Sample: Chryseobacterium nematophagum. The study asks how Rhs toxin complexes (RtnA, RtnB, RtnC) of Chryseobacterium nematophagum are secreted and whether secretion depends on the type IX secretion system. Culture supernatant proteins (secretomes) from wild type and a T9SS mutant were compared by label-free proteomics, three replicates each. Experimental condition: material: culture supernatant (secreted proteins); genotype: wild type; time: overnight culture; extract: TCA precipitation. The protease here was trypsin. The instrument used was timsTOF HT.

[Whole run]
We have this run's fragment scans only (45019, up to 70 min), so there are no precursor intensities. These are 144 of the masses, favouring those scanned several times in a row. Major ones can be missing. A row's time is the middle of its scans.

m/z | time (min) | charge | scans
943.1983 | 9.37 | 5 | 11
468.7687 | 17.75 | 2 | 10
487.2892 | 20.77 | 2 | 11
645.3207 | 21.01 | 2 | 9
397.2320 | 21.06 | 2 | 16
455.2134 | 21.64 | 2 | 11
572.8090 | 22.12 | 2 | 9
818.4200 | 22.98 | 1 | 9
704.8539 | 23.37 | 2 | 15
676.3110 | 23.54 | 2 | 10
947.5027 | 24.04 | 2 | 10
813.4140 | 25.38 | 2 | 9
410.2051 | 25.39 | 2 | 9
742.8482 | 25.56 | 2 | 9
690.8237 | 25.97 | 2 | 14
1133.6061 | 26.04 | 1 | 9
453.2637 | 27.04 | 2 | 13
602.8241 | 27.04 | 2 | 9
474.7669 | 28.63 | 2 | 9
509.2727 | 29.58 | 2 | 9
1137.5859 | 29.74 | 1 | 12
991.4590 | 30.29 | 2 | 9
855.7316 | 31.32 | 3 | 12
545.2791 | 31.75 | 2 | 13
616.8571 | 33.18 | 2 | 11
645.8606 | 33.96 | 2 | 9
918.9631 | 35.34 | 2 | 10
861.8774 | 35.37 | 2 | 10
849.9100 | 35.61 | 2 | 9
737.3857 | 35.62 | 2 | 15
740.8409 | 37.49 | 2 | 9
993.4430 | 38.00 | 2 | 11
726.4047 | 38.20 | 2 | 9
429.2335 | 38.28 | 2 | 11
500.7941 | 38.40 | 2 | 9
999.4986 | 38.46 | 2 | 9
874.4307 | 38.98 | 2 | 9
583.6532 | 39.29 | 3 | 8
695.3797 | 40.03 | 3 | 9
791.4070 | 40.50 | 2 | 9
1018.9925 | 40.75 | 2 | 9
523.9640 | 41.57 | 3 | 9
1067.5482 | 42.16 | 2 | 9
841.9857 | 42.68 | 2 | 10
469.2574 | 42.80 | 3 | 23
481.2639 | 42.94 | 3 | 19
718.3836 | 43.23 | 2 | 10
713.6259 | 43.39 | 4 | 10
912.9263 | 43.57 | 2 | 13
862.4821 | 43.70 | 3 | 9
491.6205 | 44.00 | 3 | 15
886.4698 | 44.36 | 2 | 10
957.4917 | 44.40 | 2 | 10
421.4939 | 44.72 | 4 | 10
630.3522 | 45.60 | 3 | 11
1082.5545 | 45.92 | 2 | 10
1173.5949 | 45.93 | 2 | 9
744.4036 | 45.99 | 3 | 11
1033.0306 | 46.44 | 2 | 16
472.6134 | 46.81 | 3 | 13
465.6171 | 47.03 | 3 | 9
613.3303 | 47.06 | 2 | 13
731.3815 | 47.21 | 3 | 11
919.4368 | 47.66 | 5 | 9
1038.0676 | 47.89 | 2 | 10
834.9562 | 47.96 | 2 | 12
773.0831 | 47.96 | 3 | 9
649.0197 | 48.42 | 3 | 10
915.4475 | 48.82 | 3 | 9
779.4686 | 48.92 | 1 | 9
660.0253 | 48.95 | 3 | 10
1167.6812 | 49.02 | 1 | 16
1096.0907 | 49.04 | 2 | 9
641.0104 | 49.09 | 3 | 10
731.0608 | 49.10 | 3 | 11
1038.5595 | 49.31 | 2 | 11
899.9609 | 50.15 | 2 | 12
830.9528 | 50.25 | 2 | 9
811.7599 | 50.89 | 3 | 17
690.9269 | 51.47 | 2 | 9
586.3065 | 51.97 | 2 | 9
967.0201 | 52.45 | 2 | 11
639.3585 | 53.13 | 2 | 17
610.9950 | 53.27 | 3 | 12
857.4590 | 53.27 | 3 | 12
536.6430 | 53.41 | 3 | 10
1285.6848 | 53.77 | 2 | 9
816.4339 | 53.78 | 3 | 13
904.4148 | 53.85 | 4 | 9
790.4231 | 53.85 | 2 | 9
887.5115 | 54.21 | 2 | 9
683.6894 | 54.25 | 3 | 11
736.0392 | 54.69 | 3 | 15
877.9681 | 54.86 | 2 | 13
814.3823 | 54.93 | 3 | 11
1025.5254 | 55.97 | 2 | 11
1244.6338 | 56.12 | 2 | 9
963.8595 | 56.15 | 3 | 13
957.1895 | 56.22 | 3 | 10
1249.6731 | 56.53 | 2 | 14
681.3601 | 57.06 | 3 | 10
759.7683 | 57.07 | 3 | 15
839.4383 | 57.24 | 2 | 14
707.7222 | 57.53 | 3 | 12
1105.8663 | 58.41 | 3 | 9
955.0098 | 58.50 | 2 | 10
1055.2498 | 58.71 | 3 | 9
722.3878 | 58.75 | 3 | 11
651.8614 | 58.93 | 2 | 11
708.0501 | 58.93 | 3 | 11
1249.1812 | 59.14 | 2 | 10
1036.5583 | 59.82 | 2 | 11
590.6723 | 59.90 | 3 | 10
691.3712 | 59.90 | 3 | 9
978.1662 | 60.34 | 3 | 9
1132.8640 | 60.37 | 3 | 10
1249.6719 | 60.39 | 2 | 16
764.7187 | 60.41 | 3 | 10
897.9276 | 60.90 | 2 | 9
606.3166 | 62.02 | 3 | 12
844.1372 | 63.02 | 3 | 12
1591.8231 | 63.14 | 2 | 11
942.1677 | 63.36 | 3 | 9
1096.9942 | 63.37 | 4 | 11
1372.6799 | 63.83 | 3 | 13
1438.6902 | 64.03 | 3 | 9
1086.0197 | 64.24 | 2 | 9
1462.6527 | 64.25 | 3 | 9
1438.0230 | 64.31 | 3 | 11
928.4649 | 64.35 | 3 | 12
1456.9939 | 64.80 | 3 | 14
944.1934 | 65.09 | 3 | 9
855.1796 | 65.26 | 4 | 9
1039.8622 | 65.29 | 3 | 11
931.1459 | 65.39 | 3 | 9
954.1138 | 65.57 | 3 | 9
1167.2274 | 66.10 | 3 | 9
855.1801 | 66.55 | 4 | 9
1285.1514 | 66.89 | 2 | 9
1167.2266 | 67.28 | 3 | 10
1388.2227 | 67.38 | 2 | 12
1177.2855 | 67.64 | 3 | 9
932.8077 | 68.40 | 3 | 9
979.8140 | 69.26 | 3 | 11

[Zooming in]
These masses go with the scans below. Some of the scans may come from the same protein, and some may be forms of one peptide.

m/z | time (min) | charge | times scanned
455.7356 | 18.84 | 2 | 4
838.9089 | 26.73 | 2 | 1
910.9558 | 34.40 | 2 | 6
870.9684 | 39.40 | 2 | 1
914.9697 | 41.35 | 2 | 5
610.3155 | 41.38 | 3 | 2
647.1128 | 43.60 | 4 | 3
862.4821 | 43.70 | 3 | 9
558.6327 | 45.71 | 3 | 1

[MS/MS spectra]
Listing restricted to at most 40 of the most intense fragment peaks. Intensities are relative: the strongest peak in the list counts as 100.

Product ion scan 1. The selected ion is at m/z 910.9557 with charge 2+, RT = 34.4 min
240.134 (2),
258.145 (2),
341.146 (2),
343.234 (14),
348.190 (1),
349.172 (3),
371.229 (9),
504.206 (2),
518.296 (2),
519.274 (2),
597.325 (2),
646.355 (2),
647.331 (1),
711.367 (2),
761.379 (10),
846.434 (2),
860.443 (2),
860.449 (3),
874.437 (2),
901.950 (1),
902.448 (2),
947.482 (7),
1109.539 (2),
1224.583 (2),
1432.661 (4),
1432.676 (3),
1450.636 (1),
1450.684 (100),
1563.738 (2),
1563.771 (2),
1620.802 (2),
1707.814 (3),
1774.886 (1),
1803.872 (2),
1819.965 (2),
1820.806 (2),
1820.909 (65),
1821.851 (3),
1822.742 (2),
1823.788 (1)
Putative IDs:
  ISGIPENYSVN[Deamidated]GAAVNSK	very likely
From: T9SS C-terminal target domain-containing protein (D1632_00030, A0A3M7LGI3)
Ion assignments:
240.134 (2) [b(3)-H2O],
258.145 (2) [b(3)],
341.146 (2) [int PEN],
343.234 (14) [a(4)],
348.190 (1) [y(3)],
349.172 (3) [?],
371.229 (9) [b(4)],
504.206 (2) [int PENY],
518.296 (2) [y(5)],
519.274 (2) [?],
597.325 (2) [b(6)],
646.355 (2) [y(7)],
647.331 (1) [?],
711.367 (2) [b(7)],
761.379 (10) [y(8)],
846.434 (2) [a(8)],
860.443 (2) [?],
860.449 (3) [y(9)],
874.437 (2) [b(8)],
901.950 (1) [p-H2O 2+],
902.448 (2) [p-NH3 2+],
947.482 (7) [y(10)],
1109.539 (2) [?],
1224.583 (2) [y(12)],
1432.661 (4) [?],
1432.676 (3) [y(14)-H2O],
1450.636 (1) [?],
1450.684 (100) [y(14)],
1563.738 (2) [?],
1563.771 (2) [y(15)],
1620.802 (2) [y(16)],
1707.814 (3) [y(17)],
1774.886 (1) [?],
1803.872 (2) [?],
1819.965 (2) [?],
1820.806 (2) [?],
1820.909 (65) [p],
1821.851 (3) [?],
1822.742 (2) [?],
1823.788 (1) [?]

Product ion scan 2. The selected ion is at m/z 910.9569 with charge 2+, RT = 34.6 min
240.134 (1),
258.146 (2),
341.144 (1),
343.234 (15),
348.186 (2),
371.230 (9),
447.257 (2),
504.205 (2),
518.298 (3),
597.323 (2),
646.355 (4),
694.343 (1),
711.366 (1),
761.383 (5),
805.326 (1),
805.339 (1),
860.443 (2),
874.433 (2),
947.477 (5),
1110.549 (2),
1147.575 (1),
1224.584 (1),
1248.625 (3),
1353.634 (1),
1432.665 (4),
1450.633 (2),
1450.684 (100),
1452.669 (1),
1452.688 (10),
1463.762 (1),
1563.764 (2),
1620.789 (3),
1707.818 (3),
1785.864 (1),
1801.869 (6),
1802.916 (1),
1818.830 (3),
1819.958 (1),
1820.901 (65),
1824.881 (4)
The same precursor as scan 1 and at about the same time. Recurring here: that scan's y(8), y(9), y(10), y(12), y(14), y(15), y(16) and y(17).
Putative IDs:
  ISGIPENYSVN[Deamidated]GAAVNSK	near certain
From: T9SS C-terminal target domain-containing protein (D1632_00030, A0A3M7LGI3)
Ion assignments:
240.134 (1) [b(3)-H2O],
258.146 (2) [b(3)],
341.144 (1) [int PEN],
343.234 (15) [a(4)],
348.186 (2) [y(3)],
371.230 (9) [b(4)],
447.257 (2) [y(4)],
504.205 (2) [?],
518.298 (3) [y(5)],
597.323 (2) [b(6)],
646.355 (4) [y(7)],
694.343 (1) [b(7)-NH3],
711.366 (1) [b(7)],
761.383 (5) [y(8)],
805.326 (1) [?],
805.339 (1) [?],
860.443 (2) [y(9)],
874.433 (2) [b(8)],
947.477 (5) [y(10)],
1110.549 (2) [y(11)],
1147.575 (1) [?],
1224.584 (1) [y(12)],
1248.625 (3) [?],
1353.634 (1) [y(13)],
1432.665 (4) [y(14)-H2O],
1450.633 (2) [?],
1450.684 (100) [y(14)],
1452.669 (1) [?],
1452.688 (10) [?],
1463.762 (1) [?],
1563.764 (2) [y(15)],
1620.789 (3) [y(16)],
1707.818 (3) [y(17)],
1785.864 (1) [?],
1801.869 (6) [?],
1802.916 (1) [?],
1818.830 (3) [?],
1819.958 (1) [?],
1820.901 (65) [p],
1824.881 (4) [?]

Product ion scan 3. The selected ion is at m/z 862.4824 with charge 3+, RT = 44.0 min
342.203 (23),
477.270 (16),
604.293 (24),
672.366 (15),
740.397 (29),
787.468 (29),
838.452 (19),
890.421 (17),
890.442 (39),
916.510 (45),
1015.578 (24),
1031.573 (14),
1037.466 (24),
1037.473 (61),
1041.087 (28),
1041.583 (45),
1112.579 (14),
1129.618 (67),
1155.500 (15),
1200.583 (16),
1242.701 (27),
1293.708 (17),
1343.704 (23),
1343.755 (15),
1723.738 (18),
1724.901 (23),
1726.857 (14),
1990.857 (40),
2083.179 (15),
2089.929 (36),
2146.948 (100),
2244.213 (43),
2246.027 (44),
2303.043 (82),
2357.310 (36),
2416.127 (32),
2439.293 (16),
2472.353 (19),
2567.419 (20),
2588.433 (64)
Putative IDs:
  LDIYPTKVEGQVINVEGNDKILK	very likely
From: T9SS C-terminal target domain-containing protein (D1632_00030, A0A3M7LGI3)
Ion assignments:
342.203 (23) [b(3)],
477.270 (16) [?],
604.293 (24) [?],
672.366 (15) [b(12) 2+],
740.397 (29) [?],
787.468 (29) [y(7)],
838.452 (19) [?],
890.421 (17) [?],
890.442 (39) [?],
916.510 (45) [y(8)],
1015.578 (24) [y(9)],
1031.573 (14) [?],
1037.466 (24) [?],
1037.473 (61) [?],
1041.087 (28) [y(19) 2+],
1041.583 (45) [y(19) 2+ isotope],
1112.579 (14) [y(10)-NH3],
1129.618 (67) [y(10)],
1155.500 (15) [?],
1200.583 (16) [?],
1242.701 (27) [y(11)],
1293.708 (17) [?],
1343.704 (23) [b(12)],
1343.755 (15) [?],
1723.738 (18) [?],
1724.901 (23) [?],
1726.857 (14) [?],
1990.857 (40) [?],
2083.179 (15) [?],
2089.929 (36) [?],
2146.948 (100) [?],
2244.213 (43) [y(20)],
2246.027 (44) [?],
2303.043 (82) [?],
2357.310 (36) [y(21)],
2416.127 (32) [?],
2439.293 (16) [b(22)],
2472.353 (19) [y(22)],
2567.419 (20) [?],
2588.433 (64) [?]

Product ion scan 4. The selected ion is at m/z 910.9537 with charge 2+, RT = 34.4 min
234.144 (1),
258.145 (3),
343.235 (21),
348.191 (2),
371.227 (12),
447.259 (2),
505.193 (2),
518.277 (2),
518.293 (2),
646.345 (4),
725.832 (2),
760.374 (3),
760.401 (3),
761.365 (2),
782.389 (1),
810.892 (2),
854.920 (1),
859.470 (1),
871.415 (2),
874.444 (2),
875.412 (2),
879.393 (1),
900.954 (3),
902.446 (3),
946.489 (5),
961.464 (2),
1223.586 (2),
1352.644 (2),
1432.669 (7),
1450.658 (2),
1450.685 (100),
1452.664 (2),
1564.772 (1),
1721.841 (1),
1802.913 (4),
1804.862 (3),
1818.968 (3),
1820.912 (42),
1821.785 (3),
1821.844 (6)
Putative IDs: unassigned

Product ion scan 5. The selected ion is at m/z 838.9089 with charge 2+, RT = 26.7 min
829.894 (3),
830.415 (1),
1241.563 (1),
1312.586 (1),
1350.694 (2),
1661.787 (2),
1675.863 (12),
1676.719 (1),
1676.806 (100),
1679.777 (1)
Putative IDs:
  YFANDRATSTNAFAK	toss-up
From: T9SS C-terminal target domain-containing protein (D1632_00030, A0A3M7LGI3), if the peptide is right
Ion assignments:
829.894 (3) [p-H2O 2+],
830.415 (1) [?],
1241.563 (1) [b(11)],
1312.586 (1) [b(12)],
1350.694 (2) [?],
1661.787 (2) [?],
1675.863 (12) [?],
1676.719 (1) [?],
1676.806 (100) [p],
1679.777 (1) [?]

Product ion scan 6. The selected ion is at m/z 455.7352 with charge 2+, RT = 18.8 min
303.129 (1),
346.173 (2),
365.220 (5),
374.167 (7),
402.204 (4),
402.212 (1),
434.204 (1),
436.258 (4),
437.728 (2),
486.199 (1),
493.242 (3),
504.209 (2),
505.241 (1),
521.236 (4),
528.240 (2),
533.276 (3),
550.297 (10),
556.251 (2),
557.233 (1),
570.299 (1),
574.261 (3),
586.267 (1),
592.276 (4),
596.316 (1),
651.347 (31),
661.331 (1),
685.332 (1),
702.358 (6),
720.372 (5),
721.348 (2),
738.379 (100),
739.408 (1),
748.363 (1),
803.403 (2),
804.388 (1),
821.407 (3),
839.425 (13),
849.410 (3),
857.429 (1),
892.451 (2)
Putative IDs:
  ATSTNAFAK	near certain
From: T9SS C-terminal target domain-containing protein (D1632_00030, A0A3M7LGI3)
Ion assignments:
303.129 (1) [int STN],
346.173 (2) [?],
365.220 (5) [y(3)],
374.167 (7) [int STNA],
402.204 (4) [?],
402.212 (1) [?],
434.204 (1) [int TNAF],
436.258 (4) [y(4)],
437.728 (2) [?],
486.199 (1) [?],
493.242 (3) [?],
504.209 (2) [?],
505.241 (1) [?],
521.236 (4) [?],
528.240 (2) [b(6)-H2O],
533.276 (3) [y(5)-NH3],
550.297 (10) [y(5)],
556.251 (2) [?],
557.233 (1) [?],
570.299 (1) [?],
574.261 (3) [?],
586.267 (1) [?],
592.276 (4) [?],
596.316 (1) [?],
651.347 (31) [y(6)],
661.331 (1) [?],
685.332 (1) [?],
702.358 (6) [?],
720.372 (5) [y(7)-H2O],
721.348 (2) [y(7)-NH3],
738.379 (100) [y(7)],
739.408 (1) [?],
748.363 (1) [?],
803.403 (2) [?],
804.388 (1) [?],
821.407 (3) [y(8)-H2O],
839.425 (13) [y(8)],
849.410 (3) [?],
857.429 (1) [?],
892.451 (2) [?]

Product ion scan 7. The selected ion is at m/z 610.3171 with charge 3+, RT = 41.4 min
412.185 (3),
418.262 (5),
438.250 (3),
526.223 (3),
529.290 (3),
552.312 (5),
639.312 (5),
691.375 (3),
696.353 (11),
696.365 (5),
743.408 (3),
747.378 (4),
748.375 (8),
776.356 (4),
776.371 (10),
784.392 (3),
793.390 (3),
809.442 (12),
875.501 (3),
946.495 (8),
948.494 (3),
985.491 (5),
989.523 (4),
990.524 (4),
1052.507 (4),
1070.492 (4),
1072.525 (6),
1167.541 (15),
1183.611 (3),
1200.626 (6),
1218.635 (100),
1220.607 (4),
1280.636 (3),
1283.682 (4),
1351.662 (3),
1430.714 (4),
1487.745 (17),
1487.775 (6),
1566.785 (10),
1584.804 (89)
Putative IDs:
  MLPGEQNLHIYDLASK	very likely
From: T9SS C-terminal target domain-containing protein (D1632_00030, A0A3M7LGI3)
Ion assignments:
412.185 (3) [?],
418.262 (5) [y(4)],
438.250 (3) [?],
526.223 (3) [int PGEQN],
529.290 (3) [?],
552.312 (5) [?],
639.312 (5) [?],
691.375 (3) [?],
696.353 (11) [y(6)],
696.365 (5) [?],
743.408 (3) [?],
747.378 (4) [?],
748.375 (8) [?],
776.356 (4) [?],
776.371 (10) [?],
784.392 (3) [y(14)-NH3 2+],
793.390 (3) [?],
809.442 (12) [y(7)],
875.501 (3) [?],
946.495 (8) [y(8)],
948.494 (3) [?],
985.491 (5) [?],
989.523 (4) [?],
990.524 (4) [?],
1052.507 (4) [?],
1070.492 (4) [?],
1072.525 (6) [?],
1167.541 (15) [?],
1183.611 (3) [?],
1200.626 (6) [?],
1218.635 (100) [?],
1220.607 (4) [?],
1280.636 (3) [?],
1283.682 (4) [y(11)-H2O],
1351.662 (3) [?],
1430.714 (4) [y(12)],
1487.745 (17) [y(13)],
1487.775 (6) [?],
1566.785 (10) [y(14)-H2O],
1584.804 (89) [y(14)]

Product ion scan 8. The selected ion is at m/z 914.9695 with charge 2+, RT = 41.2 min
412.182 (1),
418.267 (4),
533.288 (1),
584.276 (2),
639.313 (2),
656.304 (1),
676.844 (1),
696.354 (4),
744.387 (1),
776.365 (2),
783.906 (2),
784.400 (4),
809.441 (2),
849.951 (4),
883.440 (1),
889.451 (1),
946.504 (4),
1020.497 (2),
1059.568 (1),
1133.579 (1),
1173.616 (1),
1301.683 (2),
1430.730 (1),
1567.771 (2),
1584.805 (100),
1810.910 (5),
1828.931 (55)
The same neutral mass as scan 7, in a different charge state and at about the same time. Shared peaks include scan 7's y(4), y(6), y(7), y(8), y(12) and y(14).
Putative IDs:
  MLPGEQNLHIYDLASK	near certain
From: T9SS C-terminal target domain-containing protein (D1632_00030, A0A3M7LGI3)
Ion assignments:
412.182 (1) [int PGEQ],
418.267 (4) [y(4)],
533.288 (1) [y(5)],
584.276 (2) [?],
639.313 (2) [int PGEQNL],
656.304 (1) [b(6)],
676.844 (1) [?],
696.354 (4) [y(6)],
744.387 (1) [y(13) 2+],
776.365 (2) [?],
783.906 (2) [y(14)-H2O 2+],
784.400 (4) [y(14)-NH3 2+],
809.441 (2) [y(7)],
849.951 (4) [?],
883.440 (1) [b(8)],
889.451 (1) [?],
946.504 (4) [y(8)],
1020.497 (2) [b(9)],
1059.568 (1) [y(9)],
1133.579 (1) [b(10)],
1173.616 (1) [y(10)],
1301.683 (2) [y(11)],
1430.730 (1) [y(12)],
1567.771 (2) [y(14)-NH3],
1584.805 (100) [y(14)],
1810.910 (5) [?],
1828.931 (55) [p]

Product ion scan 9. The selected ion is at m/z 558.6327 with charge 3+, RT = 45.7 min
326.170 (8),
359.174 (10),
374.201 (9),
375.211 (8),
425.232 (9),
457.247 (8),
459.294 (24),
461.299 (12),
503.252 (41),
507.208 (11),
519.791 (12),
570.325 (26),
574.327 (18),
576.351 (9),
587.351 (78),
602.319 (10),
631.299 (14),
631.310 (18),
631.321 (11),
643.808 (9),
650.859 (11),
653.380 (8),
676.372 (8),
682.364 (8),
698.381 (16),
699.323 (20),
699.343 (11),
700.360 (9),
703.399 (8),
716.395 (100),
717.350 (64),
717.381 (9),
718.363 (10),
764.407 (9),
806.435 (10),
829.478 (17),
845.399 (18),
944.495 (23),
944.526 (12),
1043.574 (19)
Putative IDs:
  GAPLYEVDIEQLQAK	very likely
From: T9SS C-terminal target domain-containing protein (D1632_00030, A0A3M7LGI3)
Ion assignments:
326.170 (8) [?],
359.174 (10) [?],
374.201 (9) [?],
375.211 (8) [?],
425.232 (9) [?],
457.247 (8) [?],
459.294 (24) [y(4)],
461.299 (12) [?],
503.252 (41) [int PLYE],
507.208 (11) [int YEVD],
519.791 (12) [?],
570.325 (26) [y(5)-NH3],
574.327 (18) [?],
576.351 (9) [?],
587.351 (78) [y(5)],
602.319 (10) [int PLYEV],
631.299 (14) [?],
631.310 (18) [b(6)],
631.321 (11) [?],
643.808 (9) [?],
650.859 (11) [?],
653.380 (8) [?],
676.372 (8) [?],
682.364 (8) [?],
698.381 (16) [y(6)-H2O],
699.323 (20) [?],
699.343 (11) [?],
700.360 (9) [?],
703.399 (8) [?],
716.395 (100) [y(6)],
717.350 (64) [int PLYEVD],
717.381 (9) [?],
718.363 (10) [?],
764.407 (9) [y(13)-H2O 2+],
806.435 (10) [?],
829.478 (17) [y(7)],
845.399 (18) [b(8)],
944.495 (23) [y(8)],
944.526 (12) [?],
1043.574 (19) [y(9)]

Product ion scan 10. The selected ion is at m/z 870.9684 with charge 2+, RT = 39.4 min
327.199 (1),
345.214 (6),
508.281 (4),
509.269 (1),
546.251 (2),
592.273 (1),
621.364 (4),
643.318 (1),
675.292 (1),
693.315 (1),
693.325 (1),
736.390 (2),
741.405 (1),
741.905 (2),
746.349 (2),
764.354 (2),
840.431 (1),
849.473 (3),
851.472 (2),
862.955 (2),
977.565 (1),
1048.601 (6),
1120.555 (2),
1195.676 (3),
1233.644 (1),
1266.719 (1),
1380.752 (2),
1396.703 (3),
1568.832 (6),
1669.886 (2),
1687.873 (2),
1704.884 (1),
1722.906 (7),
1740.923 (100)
Relative to scan 6, the neutral mass is about 830.47 Da heavier. Shifted by that mass: scan 6's y(3) to 1195.676 (y(10) here), y(4) to 1266.719 (y(11) here), y(5) to 1380.752 (y(12) here), y(7) to 1568.832 (y(14) here), y(8) to 1669.886 (y(15) here).
Putative IDs:
  ATSTNAFAKLDIYPTK	near certain
From: T9SS C-terminal target domain-containing protein (D1632_00030, A0A3M7LGI3)
Ion assignments:
327.199 (1) [y(3)-H2O],
345.214 (6) [y(3)],
508.281 (4) [y(4)],
509.269 (1) [?],
546.251 (2) [b(6)],
592.273 (1) [?],
621.364 (4) [y(5)],
643.318 (1) [?],
675.292 (1) [?],
693.315 (1) [?],
693.325 (1) [b(7)],
736.390 (2) [y(6)],
741.405 (1) [y(13) 2+],
741.905 (2) [y(13) 2+ isotope],
746.349 (2) [b(8)-H2O],
764.354 (2) [b(8)],
840.431 (1) [?],
849.473 (3) [y(7)],
851.472 (2) [?],
862.955 (2) [?],
977.565 (1) [y(8)],
1048.601 (6) [y(9)],
1120.555 (2) [b(11)],
1195.676 (3) [y(10)],
1233.644 (1) [b(12)],
1266.719 (1) [y(11)],
1380.752 (2) [y(12)],
1396.703 (3) [b(13)],
1568.832 (6) [y(14)],
1669.886 (2) [y(15)],
1687.873 (2) [?],
1704.884 (1) [?],
1722.906 (7) [?],
1740.923 (100) [p]

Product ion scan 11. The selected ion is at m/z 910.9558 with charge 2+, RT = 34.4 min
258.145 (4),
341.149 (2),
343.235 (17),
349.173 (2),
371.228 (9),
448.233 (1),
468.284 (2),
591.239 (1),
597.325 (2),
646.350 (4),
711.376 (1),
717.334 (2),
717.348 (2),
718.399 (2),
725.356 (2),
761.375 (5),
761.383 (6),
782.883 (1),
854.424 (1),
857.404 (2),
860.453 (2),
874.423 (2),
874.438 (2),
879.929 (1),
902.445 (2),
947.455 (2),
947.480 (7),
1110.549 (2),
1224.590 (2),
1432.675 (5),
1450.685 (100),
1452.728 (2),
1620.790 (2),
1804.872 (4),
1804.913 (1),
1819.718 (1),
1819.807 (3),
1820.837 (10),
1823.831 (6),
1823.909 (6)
Same precursor as scan 1 and at about the same time. Recurring here: that scan's b(8), y(7), y(8), y(9), y(10), y(12), y(14) and y(16).
Putative IDs:
  ISGIPENYSVN[Deamidated]GAAVNSK	toss-up
  ISGIPENYSVNGAAVN[Deamidated]SK	toss-up
From: T9SS C-terminal target domain-containing protein (D1632_00030, A0A3M7LGI3)
Ion assignments, taking the likeliest candidate:
258.145 (4) [b(3)],
341.149 (2) [int PEN],
343.235 (17) [a(4)],
349.173 (2) [?],
371.228 (9) [b(4)],
448.233 (1) [?],
468.284 (2) [b(5)],
591.239 (1) [int PENYS],
597.325 (2) [b(6)],
646.350 (4) [y(7)],
711.376 (1) [b(7)],
717.334 (2) [y(14)-NH3 2+],
717.348 (2) [?],
718.399 (2) [?],
725.356 (2) [?],
761.375 (5) [y(8)],
761.383 (6) [?],
782.883 (1) [?],
854.424 (1) [y(17) 2+],
857.404 (2) [b(8)-NH3],
860.453 (2) [y(9)],
874.423 (2) [?],
874.438 (2) [b(8)],
879.929 (1) [?],
902.445 (2) [p-NH3 2+],
947.455 (2) [?],
947.480 (7) [y(10)],
1110.549 (2) [y(11)],
1224.590 (2) [y(12)],
1432.675 (5) [y(14)-H2O],
1450.685 (100) [y(14)],
1452.728 (2) [?],
1620.790 (2) [y(16)],
1804.872 (4) [?],
1804.913 (1) [?],
1819.718 (1) [?],
1819.807 (3) [?],
1820.837 (10) [?],
1823.831 (6) [?],
1823.909 (6) [?]

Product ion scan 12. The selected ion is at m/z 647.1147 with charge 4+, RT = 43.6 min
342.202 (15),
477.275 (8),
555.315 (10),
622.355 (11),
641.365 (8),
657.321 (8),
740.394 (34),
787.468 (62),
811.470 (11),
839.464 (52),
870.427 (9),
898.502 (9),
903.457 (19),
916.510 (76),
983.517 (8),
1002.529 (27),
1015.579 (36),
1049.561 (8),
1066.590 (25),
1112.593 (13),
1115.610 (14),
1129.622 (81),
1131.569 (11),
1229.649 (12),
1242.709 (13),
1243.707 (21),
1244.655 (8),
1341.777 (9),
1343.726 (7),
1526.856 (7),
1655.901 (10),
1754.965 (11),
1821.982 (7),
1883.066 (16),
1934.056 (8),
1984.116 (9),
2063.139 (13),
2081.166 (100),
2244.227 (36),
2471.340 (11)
Same neutral mass as scan 3, in a different charge state and at about the same time. Shared peaks include that scan's b(3), b(12), y(7), y(8), y(9), y(10), y(11) and y(20).
Putative IDs:
  LDIYPTKVEGQVINVEGNDKILK	near certain
From: T9SS C-terminal target domain-containing protein (D1632_00030, A0A3M7LGI3)
Ion assignments:
342.202 (15) [b(3)],
477.275 (8) [?],
555.315 (10) [int PTKVE],
622.355 (11) [?],
641.365 (8) [?],
657.321 (8) [?],
740.394 (34) [?],
787.468 (62) [y(7)],
811.470 (11) [?],
839.464 (52) [?],
870.427 (9) [?],
898.502 (9) [y(8)-H2O],
903.457 (19) [?],
916.510 (76) [y(8)],
983.517 (8) [?],
1002.529 (27) [?],
1015.579 (36) [y(9)],
1049.561 (8) [?],
1066.590 (25) [?],
1112.593 (13) [y(10)-NH3],
1115.610 (14) [?],
1129.622 (81) [y(10)],
1131.569 (11) [?],
1229.649 (12) [?],
1242.709 (13) [y(11)],
1243.707 (21) [?],
1244.655 (8) [b(11)],
1341.777 (9) [y(12)],
1343.726 (7) [b(12)],
1526.856 (7) [y(14)],
1655.901 (10) [y(15)],
1754.965 (11) [y(16)],
1821.982 (7) [?],
1883.066 (16) [y(17)],
1934.056 (8) [?],
1984.116 (9) [y(18)],
2063.139 (13) [y(19)-H2O],
2081.166 (100) [y(19)],
2244.227 (36) [y(20)],
2471.340 (11) [?]

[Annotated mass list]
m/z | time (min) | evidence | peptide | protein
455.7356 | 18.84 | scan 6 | ATSTNAFAK | T9SS C-terminal target domain-containing protein (A0A3M7LGI3)
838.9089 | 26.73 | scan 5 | YFANDRATSTNAFAK (uncertain) | T9SS C-terminal target domain-containing protein (A0A3M7LGI3), if the peptide is right
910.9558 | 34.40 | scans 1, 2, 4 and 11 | ISGIPENYSVN[Deamidated]GAAVNSK | T9SS C-terminal target domain-containing protein (A0A3M7LGI3)
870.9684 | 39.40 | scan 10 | ATSTNAFAKLDIYPTK | T9SS C-terminal target domain-containing protein (A0A3M7LGI3)
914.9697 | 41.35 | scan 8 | MLPGEQNLHIYDLASK | T9SS C-terminal target domain-containing protein (A0A3M7LGI3)
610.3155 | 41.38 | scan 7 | MLPGEQNLHIYDLASK | T9SS C-terminal target domain-containing protein (A0A3M7LGI3)
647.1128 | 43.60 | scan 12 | LDIYPTKVEGQVINVEGNDKILK | T9SS C-terminal target domain-containing protein (A0A3M7LGI3)
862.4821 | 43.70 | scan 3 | LDIYPTKVEGQVINVEGNDKILK | T9SS C-terminal target domain-containing protein (A0A3M7LGI3)
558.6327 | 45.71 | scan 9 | GAPLYEVDIEQLQAK | T9SS C-terminal target domain-containing protein (A0A3M7LGI3)

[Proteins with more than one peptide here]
- Scans 1, 2, 3, 6, 7, 8, 9, 10, 11 and 12: 6 peptides of T9SS C-terminal target domain-containing protein (D1632_00030, A0A3M7LGI3). These scans cover residues 231-248, 258-288 and 295-326 of its 388 residues. Scan 5 may belong here too.